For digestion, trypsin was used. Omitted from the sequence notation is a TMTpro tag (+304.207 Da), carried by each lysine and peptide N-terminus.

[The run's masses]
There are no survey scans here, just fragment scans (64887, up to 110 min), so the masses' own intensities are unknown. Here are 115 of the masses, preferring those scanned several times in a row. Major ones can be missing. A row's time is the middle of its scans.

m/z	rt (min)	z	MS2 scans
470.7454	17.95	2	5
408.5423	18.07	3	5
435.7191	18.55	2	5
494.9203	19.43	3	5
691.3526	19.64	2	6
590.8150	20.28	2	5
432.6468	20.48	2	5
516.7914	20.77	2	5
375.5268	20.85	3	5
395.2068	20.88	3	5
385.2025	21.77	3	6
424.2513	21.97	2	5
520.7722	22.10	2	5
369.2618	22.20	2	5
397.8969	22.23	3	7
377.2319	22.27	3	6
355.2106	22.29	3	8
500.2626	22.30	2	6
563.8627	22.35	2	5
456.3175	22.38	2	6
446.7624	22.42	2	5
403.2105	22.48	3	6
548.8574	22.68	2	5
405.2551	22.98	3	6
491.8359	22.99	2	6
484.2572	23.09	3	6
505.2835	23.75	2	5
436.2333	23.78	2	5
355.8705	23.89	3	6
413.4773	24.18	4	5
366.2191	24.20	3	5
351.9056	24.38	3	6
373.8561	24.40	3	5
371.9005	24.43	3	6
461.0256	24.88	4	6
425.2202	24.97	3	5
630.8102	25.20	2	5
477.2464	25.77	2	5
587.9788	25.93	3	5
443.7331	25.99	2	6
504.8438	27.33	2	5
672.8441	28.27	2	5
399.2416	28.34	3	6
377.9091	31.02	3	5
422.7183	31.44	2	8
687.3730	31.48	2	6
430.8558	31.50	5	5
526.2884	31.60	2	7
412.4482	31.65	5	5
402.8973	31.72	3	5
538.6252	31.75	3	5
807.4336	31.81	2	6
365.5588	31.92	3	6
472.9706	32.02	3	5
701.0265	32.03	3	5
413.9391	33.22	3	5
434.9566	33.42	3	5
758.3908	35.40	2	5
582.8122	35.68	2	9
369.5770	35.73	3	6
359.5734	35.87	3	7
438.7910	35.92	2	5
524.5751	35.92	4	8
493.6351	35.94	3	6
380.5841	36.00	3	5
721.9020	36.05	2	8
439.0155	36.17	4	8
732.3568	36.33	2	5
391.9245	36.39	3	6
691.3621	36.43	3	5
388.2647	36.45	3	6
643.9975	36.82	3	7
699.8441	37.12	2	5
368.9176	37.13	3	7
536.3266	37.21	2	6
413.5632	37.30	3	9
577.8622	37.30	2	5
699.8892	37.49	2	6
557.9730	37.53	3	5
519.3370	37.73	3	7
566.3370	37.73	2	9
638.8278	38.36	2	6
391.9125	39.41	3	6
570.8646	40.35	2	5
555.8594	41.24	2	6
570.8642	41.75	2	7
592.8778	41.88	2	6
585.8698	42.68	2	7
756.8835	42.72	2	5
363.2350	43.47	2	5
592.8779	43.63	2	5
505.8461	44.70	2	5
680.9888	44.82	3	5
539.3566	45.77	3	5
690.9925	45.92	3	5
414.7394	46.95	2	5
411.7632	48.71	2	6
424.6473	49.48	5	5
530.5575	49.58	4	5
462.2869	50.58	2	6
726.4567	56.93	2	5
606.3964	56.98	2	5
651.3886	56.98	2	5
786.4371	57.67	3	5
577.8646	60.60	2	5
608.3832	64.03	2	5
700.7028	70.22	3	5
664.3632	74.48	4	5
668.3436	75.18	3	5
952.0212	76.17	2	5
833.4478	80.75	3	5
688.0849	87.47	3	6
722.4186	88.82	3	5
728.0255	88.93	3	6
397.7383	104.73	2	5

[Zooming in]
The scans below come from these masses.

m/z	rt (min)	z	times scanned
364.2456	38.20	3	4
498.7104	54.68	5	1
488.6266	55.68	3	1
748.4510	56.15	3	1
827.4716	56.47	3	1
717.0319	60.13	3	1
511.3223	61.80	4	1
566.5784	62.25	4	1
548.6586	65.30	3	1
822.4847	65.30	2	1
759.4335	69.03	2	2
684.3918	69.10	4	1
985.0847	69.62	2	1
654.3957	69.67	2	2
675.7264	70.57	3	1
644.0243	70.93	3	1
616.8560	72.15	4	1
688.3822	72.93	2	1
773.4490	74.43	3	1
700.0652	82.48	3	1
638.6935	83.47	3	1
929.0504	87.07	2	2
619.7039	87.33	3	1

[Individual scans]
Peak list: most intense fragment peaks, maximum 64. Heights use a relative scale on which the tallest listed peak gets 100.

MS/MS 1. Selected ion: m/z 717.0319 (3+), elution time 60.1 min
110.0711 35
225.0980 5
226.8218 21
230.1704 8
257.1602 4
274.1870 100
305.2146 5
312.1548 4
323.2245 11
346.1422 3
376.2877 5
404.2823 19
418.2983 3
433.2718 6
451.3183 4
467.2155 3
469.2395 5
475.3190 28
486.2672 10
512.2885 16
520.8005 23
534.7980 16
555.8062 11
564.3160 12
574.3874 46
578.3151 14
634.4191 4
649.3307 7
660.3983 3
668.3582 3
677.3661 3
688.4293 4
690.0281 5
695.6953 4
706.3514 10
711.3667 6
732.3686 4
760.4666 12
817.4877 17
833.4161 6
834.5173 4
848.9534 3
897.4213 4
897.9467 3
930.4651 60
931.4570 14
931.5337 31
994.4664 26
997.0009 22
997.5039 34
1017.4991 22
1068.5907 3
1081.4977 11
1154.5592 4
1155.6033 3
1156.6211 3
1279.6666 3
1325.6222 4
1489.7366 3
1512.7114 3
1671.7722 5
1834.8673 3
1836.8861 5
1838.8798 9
Candidate: VAVWGNHSPTM[+15.9949]YPDVR (secure, 99%)
Fragment ions:
| m/z | ion |
|---|---|
| 110.0711 | H immonium |
| 225.0980 | int HS |
| 257.1602 | y2-NH3 |
| 274.1870 | y2 |
| 305.2146 | intact tag |
| 312.1548 | int PDV |
| 346.1422 | int PTM[+15.9949] |
| 376.2877 | a1 |
| 404.2823 | b1 |
| 469.2395 | y4-NH3 |
| 475.3190 | b2 |
| 486.2672 | y4 |
| 534.7980 | b7²⁺ |
| 574.3874 | b3 |
| 578.3151 | b8²⁺ |
| 649.3307 | y5 |
| 668.3582 | b10-H2O²⁺ |
| 677.3661 | b10²⁺ |
| 695.6953 | precursor-CH4SO³⁺ |
| 732.3686 | y6-CH4SO |
| 760.4666 | b4 |
| 817.4877 | b5 |
| 833.4161 | y7-CH4SO |
| 897.4213 | y7 |
| 930.4651 | y8-CH4SO |
| 931.5337 | b6 |
| 994.4664 | y8 |
| 1017.4991 | y9-CH4SO |
| 1068.5907 | b7 |
| 1081.4977 | y9 |
| 1154.5592 | y10-CH4SO |
| 1325.6222 | y12-CH4SO |

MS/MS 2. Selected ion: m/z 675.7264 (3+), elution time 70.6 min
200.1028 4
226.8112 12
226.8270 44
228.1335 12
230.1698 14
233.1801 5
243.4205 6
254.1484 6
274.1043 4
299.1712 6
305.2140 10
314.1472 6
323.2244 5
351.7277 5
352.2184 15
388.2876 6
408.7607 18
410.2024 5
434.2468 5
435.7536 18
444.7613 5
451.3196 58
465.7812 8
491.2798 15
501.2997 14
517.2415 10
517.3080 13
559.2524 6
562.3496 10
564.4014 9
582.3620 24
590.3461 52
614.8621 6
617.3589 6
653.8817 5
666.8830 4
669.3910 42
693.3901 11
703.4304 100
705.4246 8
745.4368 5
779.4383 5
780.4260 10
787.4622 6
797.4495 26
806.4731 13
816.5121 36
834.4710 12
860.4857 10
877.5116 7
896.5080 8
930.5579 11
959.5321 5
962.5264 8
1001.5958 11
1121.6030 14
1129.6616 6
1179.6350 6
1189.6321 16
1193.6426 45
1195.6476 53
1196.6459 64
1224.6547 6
Candidate: GEVLLNAQVQSMK (secure, 99%)
Fragment ions:
| m/z | ion |
|---|---|
| 200.1028 | int AQ |
| 228.1335 | int LN |
| 299.1712 | int LNA |
| 305.2140 | intact tag |
| 314.1472 | int NAQ |
| 451.3196 | y1 |
| 491.2798 | b2 |
| 562.3496 | a3 |
| 582.3620 | y2 |
| 590.3461 | b3 |
| 669.3910 | y3 |
| 703.4304 | b4 |
| 779.4383 | y4-H2O |
| 780.4260 | y4-NH3 |
| 797.4495 | y4 |
| 816.5121 | b5 |
| 930.5579 | b6 |
| 1001.5958 | b7 |
| 1129.6616 | b8 |

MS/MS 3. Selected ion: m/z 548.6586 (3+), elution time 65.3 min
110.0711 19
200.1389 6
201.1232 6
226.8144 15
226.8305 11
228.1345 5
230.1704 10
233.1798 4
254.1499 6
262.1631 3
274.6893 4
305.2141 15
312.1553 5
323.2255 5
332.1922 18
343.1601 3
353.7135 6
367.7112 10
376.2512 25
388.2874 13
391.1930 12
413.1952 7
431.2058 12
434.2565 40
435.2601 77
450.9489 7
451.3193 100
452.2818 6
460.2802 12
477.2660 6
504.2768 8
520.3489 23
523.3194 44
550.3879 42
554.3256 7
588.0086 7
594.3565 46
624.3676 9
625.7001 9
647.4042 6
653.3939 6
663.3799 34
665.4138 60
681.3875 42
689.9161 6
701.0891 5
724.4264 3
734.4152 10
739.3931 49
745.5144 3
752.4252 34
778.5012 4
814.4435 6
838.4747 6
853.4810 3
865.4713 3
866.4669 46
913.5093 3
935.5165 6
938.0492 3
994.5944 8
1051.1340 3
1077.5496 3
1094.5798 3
Candidate: AFASANIDVK (secure, 99%)
Fragment ions:
| m/z | ion |
|---|---|
| 200.1389 | int NI-CO |
| 228.1345 | int NI |
| 305.2141 | intact tag |
| 343.1601 | int NID |
| 376.2512 | b1 |
| 451.3193 | y1 |
| 523.3194 | b2 |
| 550.3879 | y2 |
| 594.3565 | b3 |
| 647.4042 | y3-H2O |
| 653.3939 | a4 |
| 663.3799 | b4-H2O |
| 665.4138 | y3 |
| 681.3875 | b4 |
| 724.4264 | a5 |
| 734.4152 | b5-H2O |
| 752.4252 | b5 |
| 778.5012 | y4 |
| 838.4747 | a6 |
| 866.4669 | b6 |
| 1077.5496 | b8-NH3 |
| 1094.5798 | b8 |

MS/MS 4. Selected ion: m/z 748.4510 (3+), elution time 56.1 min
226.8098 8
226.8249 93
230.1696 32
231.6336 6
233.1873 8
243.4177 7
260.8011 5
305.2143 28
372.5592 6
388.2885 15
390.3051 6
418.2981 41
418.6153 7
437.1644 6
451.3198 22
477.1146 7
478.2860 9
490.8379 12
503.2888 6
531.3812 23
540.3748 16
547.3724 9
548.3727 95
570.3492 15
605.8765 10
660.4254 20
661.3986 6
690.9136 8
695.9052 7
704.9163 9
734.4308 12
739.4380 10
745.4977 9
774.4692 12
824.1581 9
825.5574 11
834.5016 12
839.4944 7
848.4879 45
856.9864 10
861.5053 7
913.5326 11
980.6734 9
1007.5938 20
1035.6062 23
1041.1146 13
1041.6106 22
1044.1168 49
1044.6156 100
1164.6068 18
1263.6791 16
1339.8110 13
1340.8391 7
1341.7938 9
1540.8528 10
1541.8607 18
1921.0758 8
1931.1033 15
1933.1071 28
Candidate: LIENSSSEVKPK (secure, 99%)
Fragment ions:
| m/z | ion |
|---|---|
| 305.2143 | intact tag |
| 390.3051 | a1 |
| 418.2981 | b1 |
| 451.3198 | y1 |
| 490.8379 | y3²⁺ |
| 531.3812 | b2 |
| 540.3748 | y4²⁺ |
| 548.3727 | y2 |
| 660.4254 | b3 |
| 774.4692 | b4 |
| 839.4944 | b10-H2O²⁺ |
| 848.4879 | b10²⁺ |
| 856.9864 | y10²⁺ |
| 861.5053 | b5 |
| 913.5326 | y11²⁺ |
| 980.6734 | y3 |
| 1164.6068 | b8 |
| 1263.6791 | b9 |

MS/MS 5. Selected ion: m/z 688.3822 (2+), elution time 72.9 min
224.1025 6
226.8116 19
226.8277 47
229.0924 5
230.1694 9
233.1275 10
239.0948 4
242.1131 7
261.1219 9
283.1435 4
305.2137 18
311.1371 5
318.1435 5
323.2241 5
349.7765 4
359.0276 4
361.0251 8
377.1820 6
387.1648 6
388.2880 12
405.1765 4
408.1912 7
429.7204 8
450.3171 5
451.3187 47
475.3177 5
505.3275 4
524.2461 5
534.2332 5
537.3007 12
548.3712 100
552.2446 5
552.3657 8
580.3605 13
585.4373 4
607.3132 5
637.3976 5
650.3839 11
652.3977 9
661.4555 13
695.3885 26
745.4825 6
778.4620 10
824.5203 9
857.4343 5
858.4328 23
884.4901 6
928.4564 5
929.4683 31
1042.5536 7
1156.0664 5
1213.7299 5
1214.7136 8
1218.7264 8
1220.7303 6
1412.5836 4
Candidate: no confident match

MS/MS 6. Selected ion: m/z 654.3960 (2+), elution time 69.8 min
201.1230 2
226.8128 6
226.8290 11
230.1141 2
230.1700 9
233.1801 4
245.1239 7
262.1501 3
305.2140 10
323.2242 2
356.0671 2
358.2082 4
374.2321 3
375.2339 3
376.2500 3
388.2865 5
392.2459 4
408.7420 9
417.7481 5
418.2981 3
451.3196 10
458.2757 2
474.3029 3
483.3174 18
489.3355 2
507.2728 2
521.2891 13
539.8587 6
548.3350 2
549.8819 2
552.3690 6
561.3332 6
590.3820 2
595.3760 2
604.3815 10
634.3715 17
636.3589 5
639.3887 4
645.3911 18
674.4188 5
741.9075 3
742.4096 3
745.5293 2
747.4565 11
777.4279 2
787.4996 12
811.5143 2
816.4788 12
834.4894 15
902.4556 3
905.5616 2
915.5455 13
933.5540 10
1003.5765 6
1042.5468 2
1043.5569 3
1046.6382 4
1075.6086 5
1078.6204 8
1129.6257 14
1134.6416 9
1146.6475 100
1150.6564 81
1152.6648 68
Candidate: SEIISVISR (secure, 99%)
Fragment ions:
| m/z | ion |
|---|---|
| 245.1239 | y2-NH3 |
| 262.1501 | y2 |
| 305.2140 | intact tag |
| 358.2082 | y3-NH3 |
| 375.2339 | y3 |
| 392.2459 | b1 |
| 474.3029 | y4 |
| 521.2891 | b2 |
| 561.3332 | y5 |
| 634.3715 | b3 |
| 645.3911 | precursor-H2O²⁺ |
| 674.4188 | y6 |
| 747.4565 | b4 |
| 787.4996 | y7 |
| 816.4788 | b5-H2O |
| 834.4894 | b5 |
| 905.5616 | a6 |
| 915.5455 | b6-H2O |
| 933.5540 | b6 |
| 1046.6382 | b7 |

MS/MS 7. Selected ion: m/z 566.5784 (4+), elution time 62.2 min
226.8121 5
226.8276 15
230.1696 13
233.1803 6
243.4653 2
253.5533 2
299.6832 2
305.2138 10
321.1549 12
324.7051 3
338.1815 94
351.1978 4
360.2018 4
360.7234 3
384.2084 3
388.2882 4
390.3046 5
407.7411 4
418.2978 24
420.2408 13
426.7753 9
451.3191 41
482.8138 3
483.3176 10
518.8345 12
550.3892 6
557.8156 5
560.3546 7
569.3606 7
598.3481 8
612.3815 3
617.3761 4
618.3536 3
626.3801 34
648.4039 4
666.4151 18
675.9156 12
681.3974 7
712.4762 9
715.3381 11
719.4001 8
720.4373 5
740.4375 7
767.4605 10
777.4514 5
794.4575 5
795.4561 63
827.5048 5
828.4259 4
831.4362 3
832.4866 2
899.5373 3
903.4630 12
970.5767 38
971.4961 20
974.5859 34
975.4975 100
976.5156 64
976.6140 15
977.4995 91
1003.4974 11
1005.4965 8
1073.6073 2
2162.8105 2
Candidate: KDIATNVEWM[+15.9949]K (probable, 95%)
Fragment ions:
| m/z | ion |
|---|---|
| 299.6832 | y2²⁺ |
| 305.2138 | intact tag |
| 384.2084 | y3-NH3²⁺ |
| 426.7753 | b2²⁺ |
| 451.3191 | y1 |
| 483.3176 | b3²⁺ |
| 518.8345 | b4²⁺ |
| 560.3546 | b5-H2O²⁺ |
| 569.3606 | b5²⁺ |
| 598.3481 | y2 |
| 617.3761 | b6-H2O²⁺ |
| 626.3801 | b6²⁺ |
| 675.9156 | b7²⁺ |
| 720.4373 | y3-CH4SO |
| 740.4375 | b8²⁺ |

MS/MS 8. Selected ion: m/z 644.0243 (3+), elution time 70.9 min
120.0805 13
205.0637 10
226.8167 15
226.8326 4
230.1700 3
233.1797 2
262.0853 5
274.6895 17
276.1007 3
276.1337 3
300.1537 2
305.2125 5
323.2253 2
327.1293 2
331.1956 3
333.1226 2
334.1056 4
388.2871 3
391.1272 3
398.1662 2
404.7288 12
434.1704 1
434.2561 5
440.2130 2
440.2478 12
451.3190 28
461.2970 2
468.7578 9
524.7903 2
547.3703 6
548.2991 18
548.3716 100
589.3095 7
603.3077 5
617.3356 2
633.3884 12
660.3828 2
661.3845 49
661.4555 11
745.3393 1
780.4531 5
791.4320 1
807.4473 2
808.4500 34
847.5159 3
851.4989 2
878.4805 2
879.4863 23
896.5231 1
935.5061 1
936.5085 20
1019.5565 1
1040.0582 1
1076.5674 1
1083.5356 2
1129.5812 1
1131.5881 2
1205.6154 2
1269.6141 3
Candidate: ENIFAGM[+15.9949]GELPK (secure, 99%)
Fragment ions:
| m/z | ion |
|---|---|
| 120.0805 | F immonium |
| 205.0637 | int GM[+15.9949] |
| 262.0853 | int GM[+15.9949]G |
| 274.6895 | y2²⁺ |
| 276.1007 | int AGM[+15.9949] |
| 276.1337 | int FAG |
| 300.1537 | int GEL |
| 305.2125 | intact tag |
| 333.1226 | int AGM[+15.9949]G |
| 334.1056 | int M[+15.9949]GE |
| 391.1272 | int GM[+15.9949]GE |
| 434.2561 | b1 |
| 451.3190 | y1 |
| 548.2991 | b2 |
| 548.3716 | y2 |
| 633.3884 | a3 |
| 661.3845 | b3 |
| 661.4555 | y3 |
| 780.4531 | a4 |
| 791.4320 | b4-NH3 |
| 808.4500 | b4 |
| 847.5159 | y5 |
| 851.4989 | a5 |
| 879.4863 | b5 |
| 936.5085 | b6 |
| 1076.5674 | b8-CH4SO |
| 1083.5356 | b7 |
| 1205.6154 | b9-CH4SO |
| 1269.6141 | b9 |

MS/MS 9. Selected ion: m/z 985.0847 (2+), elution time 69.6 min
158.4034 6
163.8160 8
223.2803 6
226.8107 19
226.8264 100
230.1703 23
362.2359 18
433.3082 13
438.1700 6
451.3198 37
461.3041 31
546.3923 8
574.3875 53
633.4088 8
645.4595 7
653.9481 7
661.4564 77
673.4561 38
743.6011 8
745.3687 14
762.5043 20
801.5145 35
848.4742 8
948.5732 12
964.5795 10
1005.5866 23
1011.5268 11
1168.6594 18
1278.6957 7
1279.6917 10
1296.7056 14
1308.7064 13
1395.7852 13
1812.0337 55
Candidate: GVIVQYGGQ[+0.9840]TPLK (probable, 95%)
Fragment ions:
| m/z | ion |
|---|---|
| 362.2359 | b1 |
| 433.3082 | a2 |
| 451.3198 | y1 |
| 461.3041 | b2 |
| 546.3923 | a3 |
| 574.3875 | b3 |
| 645.4595 | a4 |
| 661.4564 | y3 |
| 673.4561 | b4 |
| 762.5043 | y4 |
| 801.5145 | b5 |
| 948.5732 | y6 |
| 964.5795 | b6 |
| 1005.5866 | y7 |
| 1168.6594 | y8 |
| 1278.6957 | y9-H2O |
| 1279.6917 | y9-NH3 |
| 1296.7056 | y9 |
| 1308.7064 | b10 |
| 1395.7852 | y10 |

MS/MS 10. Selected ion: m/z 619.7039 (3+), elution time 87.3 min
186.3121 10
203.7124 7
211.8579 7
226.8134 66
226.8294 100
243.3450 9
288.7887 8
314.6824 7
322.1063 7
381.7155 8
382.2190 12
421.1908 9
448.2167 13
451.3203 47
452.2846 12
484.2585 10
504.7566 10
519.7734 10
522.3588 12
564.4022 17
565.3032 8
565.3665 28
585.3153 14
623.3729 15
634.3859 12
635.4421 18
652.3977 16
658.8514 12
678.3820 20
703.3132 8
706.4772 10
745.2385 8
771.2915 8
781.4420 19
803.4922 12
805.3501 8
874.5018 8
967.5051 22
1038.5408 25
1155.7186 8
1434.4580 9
Candidate: FISEADALAALK (secure, 99%)
Fragment ions:
| m/z | ion |
|---|---|
| 451.3203 | y1 |
| 452.2846 | b1 |
| 564.4022 | y2 |
| 565.3665 | b2 |
| 634.3859 | b3-H2O |
| 635.4421 | y3 |
| 652.3977 | b3 |
| 706.4772 | y4 |
| 781.4420 | b4 |
| 967.5051 | b6 |
| 1038.5408 | b7 |

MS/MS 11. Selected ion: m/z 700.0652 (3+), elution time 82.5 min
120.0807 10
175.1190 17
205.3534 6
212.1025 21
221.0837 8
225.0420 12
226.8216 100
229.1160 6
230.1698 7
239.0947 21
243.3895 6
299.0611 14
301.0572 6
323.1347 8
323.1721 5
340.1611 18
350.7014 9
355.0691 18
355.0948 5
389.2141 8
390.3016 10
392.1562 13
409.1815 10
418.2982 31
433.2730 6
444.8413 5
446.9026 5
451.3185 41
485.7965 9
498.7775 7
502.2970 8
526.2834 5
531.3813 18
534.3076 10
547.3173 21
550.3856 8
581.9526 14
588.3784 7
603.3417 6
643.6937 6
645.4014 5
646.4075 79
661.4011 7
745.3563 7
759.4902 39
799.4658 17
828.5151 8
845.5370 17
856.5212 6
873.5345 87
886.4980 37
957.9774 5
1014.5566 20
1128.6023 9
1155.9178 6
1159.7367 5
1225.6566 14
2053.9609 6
Candidate: LIDLNPNQSVPTLVDR (secure, 99%)
Fragment ions:
| m/z | ion |
|---|---|
| 175.1190 | y1 |
| 212.1025 | int NP |
| 229.1160 | int ID |
| 340.1611 | int PNQ |
| 350.7014 | y6²⁺ |
| 389.2141 | y3 |
| 390.3016 | a1 |
| 418.2982 | b1 |
| 498.7775 | y9-H2O²⁺ |
| 502.2970 | y4 |
| 526.2834 | int PTLVD |
| 531.3813 | b2 |
| 603.3417 | y5 |
| 646.4075 | b3 |
| 759.4902 | b4 |
| 799.4658 | y7 |
| 845.5370 | a5 |
| 873.5345 | b5 |
| 886.4980 | y8 |
| 1014.5566 | y9 |
| 1128.6023 | y10 |
| 1225.6566 | y11 |

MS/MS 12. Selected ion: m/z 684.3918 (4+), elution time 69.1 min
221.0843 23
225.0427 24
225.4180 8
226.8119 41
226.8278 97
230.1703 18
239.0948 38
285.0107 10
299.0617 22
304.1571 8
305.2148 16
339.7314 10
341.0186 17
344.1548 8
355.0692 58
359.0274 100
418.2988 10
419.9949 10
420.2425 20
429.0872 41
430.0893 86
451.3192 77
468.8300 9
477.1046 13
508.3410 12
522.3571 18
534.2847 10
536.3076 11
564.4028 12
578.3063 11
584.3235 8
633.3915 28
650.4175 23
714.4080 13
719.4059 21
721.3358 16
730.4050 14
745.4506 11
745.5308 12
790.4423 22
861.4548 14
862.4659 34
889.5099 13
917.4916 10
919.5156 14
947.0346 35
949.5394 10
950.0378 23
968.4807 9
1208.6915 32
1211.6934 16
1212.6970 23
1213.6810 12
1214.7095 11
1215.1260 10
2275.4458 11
Candidate: no confident match

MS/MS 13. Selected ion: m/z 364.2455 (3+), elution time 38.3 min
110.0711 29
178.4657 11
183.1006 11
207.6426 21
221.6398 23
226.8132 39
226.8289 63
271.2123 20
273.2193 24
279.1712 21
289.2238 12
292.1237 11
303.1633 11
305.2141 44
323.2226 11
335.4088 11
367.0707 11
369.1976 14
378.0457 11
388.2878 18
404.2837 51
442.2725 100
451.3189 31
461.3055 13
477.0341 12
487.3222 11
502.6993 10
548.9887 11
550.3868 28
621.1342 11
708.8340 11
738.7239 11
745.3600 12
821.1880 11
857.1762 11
Candidate: unknown

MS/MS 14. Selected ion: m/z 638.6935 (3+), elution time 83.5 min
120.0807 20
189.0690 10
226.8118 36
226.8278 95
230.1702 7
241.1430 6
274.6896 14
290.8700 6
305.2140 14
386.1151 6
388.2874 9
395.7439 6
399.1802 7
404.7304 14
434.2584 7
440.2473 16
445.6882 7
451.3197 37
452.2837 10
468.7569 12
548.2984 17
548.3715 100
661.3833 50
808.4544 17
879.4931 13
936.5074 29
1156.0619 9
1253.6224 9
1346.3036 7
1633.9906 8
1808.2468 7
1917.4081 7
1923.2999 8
Against scan 8, this peptide measures about 15.99 Da lighter. The peaks in common include scan 8's b2, b3, b4, b5, b6, y1, y2 and y2²⁺. Moved by the same mass: that scan's b9 to 1253.6224.
Candidate: ENIFAGMGELPK (secure, 99%)
Fragment ions:
| m/z | ion |
|---|---|
| 120.0807 | F immonium |
| 189.0690 | int GM |
| 274.6896 | y2²⁺ |
| 305.2140 | intact tag |
| 434.2584 | b1 |
| 451.3197 | y1 |
| 548.2984 | b2 |
| 548.3715 | y2 |
| 661.3833 | b3 |
| 808.4544 | b4 |
| 879.4931 | b5 |
| 936.5074 | b6 |
| 1253.6224 | b9 |

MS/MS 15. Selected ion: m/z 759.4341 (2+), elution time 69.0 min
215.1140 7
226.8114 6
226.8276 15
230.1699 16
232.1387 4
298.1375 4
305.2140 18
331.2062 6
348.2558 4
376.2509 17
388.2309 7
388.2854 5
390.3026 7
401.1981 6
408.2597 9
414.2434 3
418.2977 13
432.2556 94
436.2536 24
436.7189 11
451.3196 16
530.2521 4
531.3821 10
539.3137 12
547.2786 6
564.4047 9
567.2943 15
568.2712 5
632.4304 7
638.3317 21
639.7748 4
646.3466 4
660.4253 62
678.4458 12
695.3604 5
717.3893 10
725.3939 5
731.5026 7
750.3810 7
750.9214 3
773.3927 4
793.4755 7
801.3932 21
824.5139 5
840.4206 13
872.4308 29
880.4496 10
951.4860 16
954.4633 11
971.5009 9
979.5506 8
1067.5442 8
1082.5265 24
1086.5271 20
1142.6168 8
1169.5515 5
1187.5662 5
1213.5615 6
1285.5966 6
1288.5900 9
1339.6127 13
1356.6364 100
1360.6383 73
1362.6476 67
Candidate: AYWN[+0.9840]NLK (probable, 90%)
Fragment ions:
| m/z | ion |
|---|---|
| 305.2140 | intact tag |
| 348.2558 | a1 |
| 376.2509 | b1 |
| 451.3196 | y1 |
| 539.3137 | b2 |
| 564.4047 | y2 |
| 678.4458 | y3 |
| 725.3939 | b3 |
| 750.9214 | precursor-NH3²⁺ |
| 793.4755 | y4 |
| 840.4206 | b4 |
| 954.4633 | b5 |
| 979.5506 | y5 |
| 1067.5442 | b6 |
| 1142.6168 | y6 |

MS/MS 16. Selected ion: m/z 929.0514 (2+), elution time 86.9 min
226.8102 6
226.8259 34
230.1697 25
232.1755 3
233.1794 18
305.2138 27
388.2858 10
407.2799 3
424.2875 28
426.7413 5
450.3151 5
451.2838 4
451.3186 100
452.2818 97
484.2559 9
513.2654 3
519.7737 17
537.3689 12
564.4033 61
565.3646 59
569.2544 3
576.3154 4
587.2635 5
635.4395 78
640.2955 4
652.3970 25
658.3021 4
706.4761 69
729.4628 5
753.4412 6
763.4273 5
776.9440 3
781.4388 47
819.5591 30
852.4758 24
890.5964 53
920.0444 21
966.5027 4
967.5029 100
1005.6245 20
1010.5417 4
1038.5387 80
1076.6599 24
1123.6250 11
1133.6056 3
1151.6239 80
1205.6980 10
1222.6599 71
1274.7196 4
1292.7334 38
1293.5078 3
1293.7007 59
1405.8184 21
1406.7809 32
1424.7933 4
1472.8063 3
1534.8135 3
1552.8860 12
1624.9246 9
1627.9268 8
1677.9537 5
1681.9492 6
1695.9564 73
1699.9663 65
Same neutral mass as scan 10, at another charge and at about the same time. The peaks in common include scan 10's b3, b4, b6, b7, y1, y2, y3 and y4.
Candidate: FISEADALAALK (secure, 99%)
Fragment ions:
| m/z | ion |
|---|---|
| 305.2138 | intact tag |
| 424.2875 | a1 |
| 451.3186 | y1 |
| 452.2818 | b1 |
| 537.3689 | a2 |
| 564.4033 | y2 |
| 565.3646 | b2 |
| 635.4395 | y3 |
| 652.3970 | b3 |
| 706.4761 | y4 |
| 753.4412 | a4 |
| 763.4273 | b4-H2O |
| 781.4388 | b4 |
| 819.5591 | y5 |
| 852.4758 | b5 |
| 890.5964 | y6 |
| 920.0444 | precursor-H2O²⁺ |
| 967.5029 | b6 |
| 1005.6245 | y7 |
| 1010.5417 | a7 |
| 1038.5387 | b7 |
| 1076.6599 | y8 |
| 1123.6250 | a8 |
| 1133.6056 | b8-H2O |
| 1151.6239 | b8 |
| 1205.6980 | y9 |
| 1222.6599 | b9 |
| 1274.7196 | y10-H2O |
| 1292.7334 | y10 |
| 1293.7007 | b10 |
| 1405.8184 | y11 |
| 1406.7809 | b11 |

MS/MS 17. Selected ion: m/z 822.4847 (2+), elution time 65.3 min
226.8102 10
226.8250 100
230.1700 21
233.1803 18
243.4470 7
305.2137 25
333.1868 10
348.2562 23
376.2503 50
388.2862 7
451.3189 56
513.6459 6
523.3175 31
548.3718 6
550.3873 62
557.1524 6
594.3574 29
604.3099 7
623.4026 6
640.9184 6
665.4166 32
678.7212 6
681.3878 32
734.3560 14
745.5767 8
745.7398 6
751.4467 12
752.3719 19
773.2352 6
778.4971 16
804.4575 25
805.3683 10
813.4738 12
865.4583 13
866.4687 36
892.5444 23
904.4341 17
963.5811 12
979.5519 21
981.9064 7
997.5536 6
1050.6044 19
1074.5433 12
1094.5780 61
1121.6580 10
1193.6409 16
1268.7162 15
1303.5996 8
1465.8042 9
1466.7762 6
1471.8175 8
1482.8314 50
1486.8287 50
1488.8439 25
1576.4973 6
The same neutral mass as scan 3, at another charge and at about the same time. Recurring here: that scan's b3, b4, b6, b8, y1, y2, y3 and y4.
Candidate: AFASANIDVK (secure, 99%)
Fragment ions:
| m/z | ion |
|---|---|
| 305.2137 | intact tag |
| 348.2562 | a1 |
| 376.2503 | b1 |
| 451.3189 | y1 |
| 523.3175 | b2 |
| 550.3873 | y2 |
| 594.3574 | b3 |
| 665.4166 | y3 |
| 681.3878 | b4 |
| 778.4971 | y4 |
| 813.4738 | precursor-H2O²⁺ |
| 866.4687 | b6 |
| 892.5444 | y5 |
| 963.5811 | y6 |
| 979.5519 | b7 |
| 1050.6044 | y7 |
| 1094.5780 | b8 |
| 1193.6409 | b9 |
| 1268.7162 | y9 |
Apparently also in the isolation window: DSGTSIVAQNDGIVEEVDASR/3 at m/z 822.75, with y3 333.1868, b5 752.3719, y7 805.3683, b6 865.4583, y8 904.4341, y10 1074.5433

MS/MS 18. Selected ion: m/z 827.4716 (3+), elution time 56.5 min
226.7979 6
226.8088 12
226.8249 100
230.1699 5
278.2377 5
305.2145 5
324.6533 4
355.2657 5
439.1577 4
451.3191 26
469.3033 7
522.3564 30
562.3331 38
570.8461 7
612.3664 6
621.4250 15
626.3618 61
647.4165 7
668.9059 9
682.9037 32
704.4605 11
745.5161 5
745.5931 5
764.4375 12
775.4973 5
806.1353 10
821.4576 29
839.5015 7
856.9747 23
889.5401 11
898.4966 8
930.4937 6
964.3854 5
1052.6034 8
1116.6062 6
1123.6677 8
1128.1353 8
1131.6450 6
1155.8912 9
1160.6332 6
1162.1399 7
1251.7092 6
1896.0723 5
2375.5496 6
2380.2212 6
Candidate: KAEADQIYNAM[+15.9949]VAK (secure, 99%)
Fragment ions:
| m/z | ion |
|---|---|
| 305.2145 | intact tag |
| 451.3191 | y1 |
| 469.3033 | b3²⁺ |
| 522.3564 | y2 |
| 562.3331 | b5²⁺ |
| 621.4250 | y3 |
| 626.3618 | b6²⁺ |
| 682.9037 | b7²⁺ |
| 704.4605 | y4-CH4SO |
| 764.4375 | b8²⁺ |
| 775.4973 | y5-CH4SO |
| 806.1353 | precursor-CH4SO³⁺ |
| 821.4576 | b9²⁺ |
| 839.5015 | y5 |
| 856.9747 | b10²⁺ |
| 889.5401 | y6-CH4SO |
| 930.4937 | b11²⁺ |
| 1052.6034 | y7-CH4SO |
| 1116.6062 | y7 |
| 1123.6677 | b5 |
| 1251.7092 | b6 |

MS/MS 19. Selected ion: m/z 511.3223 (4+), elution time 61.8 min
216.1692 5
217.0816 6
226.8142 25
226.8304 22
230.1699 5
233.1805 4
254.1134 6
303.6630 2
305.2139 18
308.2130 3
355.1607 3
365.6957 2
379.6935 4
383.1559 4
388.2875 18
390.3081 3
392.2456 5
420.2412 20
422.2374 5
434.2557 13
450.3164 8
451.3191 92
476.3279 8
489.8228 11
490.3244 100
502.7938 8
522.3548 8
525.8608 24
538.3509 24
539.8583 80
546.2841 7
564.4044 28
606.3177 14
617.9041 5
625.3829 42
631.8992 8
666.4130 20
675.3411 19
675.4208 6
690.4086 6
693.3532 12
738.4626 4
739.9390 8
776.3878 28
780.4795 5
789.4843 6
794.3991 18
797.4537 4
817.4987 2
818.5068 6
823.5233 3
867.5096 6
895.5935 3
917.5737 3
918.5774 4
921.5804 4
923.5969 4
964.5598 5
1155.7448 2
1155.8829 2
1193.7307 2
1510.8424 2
Candidate: ELKVPSSELK (secure, 99%)
Fragment ions:
| m/z | ion |
|---|---|
| 217.0816 | int SE |
| 305.2139 | intact tag |
| 434.2557 | b1 |
| 451.3191 | y1 |
| 490.3244 | b3²⁺ |
| 539.8583 | b4²⁺ |
| 564.4044 | y2 |
| 631.8992 | b6²⁺ |
| 666.4130 | b7-H2O²⁺ |
| 675.4208 | b7²⁺ |
| 739.9390 | b8²⁺ |
| 780.4795 | y4 |
| 867.5096 | y5 |
| 964.5598 | y6 |

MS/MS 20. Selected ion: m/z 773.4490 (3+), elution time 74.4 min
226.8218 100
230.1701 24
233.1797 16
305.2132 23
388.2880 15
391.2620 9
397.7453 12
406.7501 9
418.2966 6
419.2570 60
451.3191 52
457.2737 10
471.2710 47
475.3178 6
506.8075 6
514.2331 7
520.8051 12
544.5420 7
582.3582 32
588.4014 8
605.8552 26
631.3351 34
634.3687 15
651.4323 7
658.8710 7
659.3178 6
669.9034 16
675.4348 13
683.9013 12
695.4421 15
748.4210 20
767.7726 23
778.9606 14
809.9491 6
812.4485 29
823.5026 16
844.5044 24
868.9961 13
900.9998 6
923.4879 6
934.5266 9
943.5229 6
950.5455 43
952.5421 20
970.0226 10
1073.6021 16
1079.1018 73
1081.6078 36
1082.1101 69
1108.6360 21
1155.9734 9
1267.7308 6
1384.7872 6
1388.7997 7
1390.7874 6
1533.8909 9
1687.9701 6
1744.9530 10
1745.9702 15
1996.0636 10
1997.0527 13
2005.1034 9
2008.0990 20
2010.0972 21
Candidate: NPDFKGVEQLMK (secure, 99%)
Fragment ions:
| m/z | ion |
|---|---|
| 305.2132 | intact tag |
| 391.2620 | a1 |
| 419.2570 | b1 |
| 451.3191 | y1 |
| 582.3582 | y2 |
| 605.8552 | b5²⁺ |
| 631.3351 | b3 |
| 634.3687 | b6²⁺ |
| 683.9013 | b7²⁺ |
| 695.4421 | y3 |
| 748.4210 | b8²⁺ |
| 767.7726 | precursor-NH3³⁺ |
| 812.4485 | b9²⁺ |
| 823.5026 | y4 |
| 844.5044 | y9²⁺ |
| 868.9961 | b10²⁺ |
| 950.5455 | y11²⁺ |
| 952.5421 | y5 |
| 1108.6360 | y7 |
| 1267.7308 | b6 |

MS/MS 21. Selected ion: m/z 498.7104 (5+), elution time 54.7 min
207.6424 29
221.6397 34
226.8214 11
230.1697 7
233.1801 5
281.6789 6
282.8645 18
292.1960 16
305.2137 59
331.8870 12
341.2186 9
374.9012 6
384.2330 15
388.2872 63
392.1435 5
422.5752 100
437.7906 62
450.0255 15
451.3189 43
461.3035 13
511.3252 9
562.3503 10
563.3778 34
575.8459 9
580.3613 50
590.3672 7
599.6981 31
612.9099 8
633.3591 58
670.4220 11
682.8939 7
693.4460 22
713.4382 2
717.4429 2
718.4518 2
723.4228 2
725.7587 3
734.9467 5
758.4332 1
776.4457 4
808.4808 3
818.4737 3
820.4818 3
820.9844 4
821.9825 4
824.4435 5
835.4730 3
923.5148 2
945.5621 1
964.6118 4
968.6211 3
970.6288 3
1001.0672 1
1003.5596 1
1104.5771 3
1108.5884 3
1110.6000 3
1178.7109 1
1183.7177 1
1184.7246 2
Candidate: HKFEDVKIEK (secure, 99%)
Fragment ions:
| m/z | ion |
|---|---|
| 221.6397 | b1²⁺ |
| 281.6789 | y2-H2O²⁺ |
| 292.1960 | b2³⁺ |
| 305.2137 | intact tag |
| 341.2186 | b3³⁺ |
| 384.2330 | b4³⁺ |
| 392.1435 | int FED |
| 422.5752 | b5³⁺ |
| 437.7906 | b2²⁺ |
| 451.3189 | y1 |
| 511.3252 | b3²⁺ |
| 562.3503 | y2-H2O |
| 563.3778 | y4²⁺ |
| 575.8459 | b4²⁺ |
| 580.3613 | y2 |
| 599.6981 | b7³⁺ |
| 612.9099 | y5²⁺ |
| 633.3591 | b5²⁺ |
| 670.4220 | y6²⁺ |
| 682.8939 | b6²⁺ |
| 693.4460 | y3 |
| 734.9467 | y7²⁺ |
| 776.4457 | int EDVK |
| 808.4808 | y8²⁺ |
| 824.4435 | int KFED |

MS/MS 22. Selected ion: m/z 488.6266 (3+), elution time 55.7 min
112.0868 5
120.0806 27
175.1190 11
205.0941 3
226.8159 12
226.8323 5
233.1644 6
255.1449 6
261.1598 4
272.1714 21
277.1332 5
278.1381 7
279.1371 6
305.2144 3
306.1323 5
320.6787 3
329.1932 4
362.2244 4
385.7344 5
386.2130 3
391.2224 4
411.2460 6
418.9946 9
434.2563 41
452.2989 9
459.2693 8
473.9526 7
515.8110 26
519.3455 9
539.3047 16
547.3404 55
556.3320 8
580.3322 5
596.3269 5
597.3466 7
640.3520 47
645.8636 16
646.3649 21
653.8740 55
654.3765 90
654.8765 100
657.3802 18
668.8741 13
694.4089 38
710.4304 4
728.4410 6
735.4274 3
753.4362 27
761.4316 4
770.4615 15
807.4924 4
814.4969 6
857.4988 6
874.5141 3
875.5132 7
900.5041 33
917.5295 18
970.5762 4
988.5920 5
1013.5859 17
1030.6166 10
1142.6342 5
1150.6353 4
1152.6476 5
Candidate: EIFLTQRPR (secure, 99%)
Fragment ions:
| m/z | ion |
|---|---|
| 112.0868 | R-NH3 immonium |
| 120.0806 | F immonium |
| 175.1190 | y1 |
| 233.1644 | int IF-CO |
| 255.1449 | y2-NH3 |
| 261.1598 | int IF |
| 272.1714 | y2 |
| 305.2144 | intact tag |
| 320.6787 | y5-NH3²⁺ |
| 329.1932 | y5²⁺ |
| 385.7344 | y6²⁺ |
| 386.2130 | int TQR |
| 411.2460 | y3-NH3 |
| 434.2563 | b1 |
| 459.2693 | y7²⁺ |
| 515.8110 | y8²⁺ |
| 519.3455 | a2 |
| 539.3047 | y4-NH3 |
| 547.3404 | b2 |
| 556.3320 | y4 |
| 640.3520 | y5-NH3 |
| 657.3802 | y5 |
| 694.4089 | b3 |
| 753.4362 | y6-NH3 |
| 770.4615 | y6 |
| 807.4924 | b4 |
| 900.5041 | y7-NH3 |
| 917.5295 | y7 |
| 1013.5859 | y8-NH3 |
| 1030.6166 | y8 |

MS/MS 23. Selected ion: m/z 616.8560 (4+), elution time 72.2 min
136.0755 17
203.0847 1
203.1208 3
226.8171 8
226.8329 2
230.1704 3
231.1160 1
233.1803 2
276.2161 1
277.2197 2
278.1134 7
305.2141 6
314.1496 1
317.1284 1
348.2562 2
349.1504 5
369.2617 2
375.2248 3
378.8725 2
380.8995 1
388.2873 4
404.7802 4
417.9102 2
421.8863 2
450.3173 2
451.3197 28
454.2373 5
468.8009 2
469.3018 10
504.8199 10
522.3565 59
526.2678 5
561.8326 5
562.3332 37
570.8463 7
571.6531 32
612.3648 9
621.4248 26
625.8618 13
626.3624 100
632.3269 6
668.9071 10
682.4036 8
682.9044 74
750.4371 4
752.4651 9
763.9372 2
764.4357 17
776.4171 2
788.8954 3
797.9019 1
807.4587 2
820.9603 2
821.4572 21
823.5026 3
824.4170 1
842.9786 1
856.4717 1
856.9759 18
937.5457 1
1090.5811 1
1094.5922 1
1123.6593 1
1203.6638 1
Relative to scan 18, this peptide measures about 16.00 Da lighter. The peaks in common include scan 18's b6²⁺, b7²⁺, b8²⁺, b9²⁺, b10²⁺, y1, y2 and y3. Moved by the same mass: scan 18's y5 to 823.5026.
Candidate: KAEADQIYNAMVAK (secure, 99%)
Fragment ions:
| m/z | ion |
|---|---|
| 136.0755 | Y immonium |
| 203.0847 | int AM |
| 203.1208 | int MV-CO |
| 231.1160 | int MV |
| 278.1134 | int YN |
| 305.2141 | intact tag |
| 317.1284 | int NAM |
| 349.1504 | int YNA |
| 369.2617 | b1²⁺ |
| 404.7802 | b2²⁺ |
| 451.3197 | y1 |
| 469.3018 | b3²⁺ |
| 504.8199 | b4²⁺ |
| 522.3565 | y2 |
| 562.3332 | b5²⁺ |
| 621.4248 | y3 |
| 626.3624 | b6²⁺ |
| 682.9044 | b7²⁺ |
| 752.4651 | y4 |
| 764.4357 | b8²⁺ |
| 821.4572 | b9²⁺ |
| 823.5026 | y5 |
| 856.9759 | b10²⁺ |
| 937.5457 | y6 |
| 1123.6593 | b5 |

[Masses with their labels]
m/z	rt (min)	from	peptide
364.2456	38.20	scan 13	not assigned
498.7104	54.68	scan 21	HKFEDVKIEK
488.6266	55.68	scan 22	EIFLTQRPR
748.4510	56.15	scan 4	LIENSSSEVKPK
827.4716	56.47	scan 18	KAEADQIYNAM[+15.9949]VAK
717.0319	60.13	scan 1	VAVWGNHSPTM[+15.9949]YPDVR
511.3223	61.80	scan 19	ELKVPSSELK
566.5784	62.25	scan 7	KDIATNVEWM[+15.9949]K
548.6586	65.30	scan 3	AFASANIDVK
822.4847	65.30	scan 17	AFASANIDVK
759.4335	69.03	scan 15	AYWN[+0.9840]NLK
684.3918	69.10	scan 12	not assigned
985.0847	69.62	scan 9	GVIVQYGGQ[+0.9840]TPLK
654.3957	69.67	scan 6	SEIISVISR
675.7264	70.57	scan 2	GEVLLNAQVQSMK
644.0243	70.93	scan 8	ENIFAGM[+15.9949]GELPK
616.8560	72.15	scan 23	KAEADQIYNAMVAK
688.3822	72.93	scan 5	not assigned
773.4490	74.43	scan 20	NPDFKGVEQLMK
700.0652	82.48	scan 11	LIDLNPNQSVPTLVDR
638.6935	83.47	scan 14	ENIFAGMGELPK
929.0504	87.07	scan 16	FISEADALAALK
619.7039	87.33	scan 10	FISEADALAALK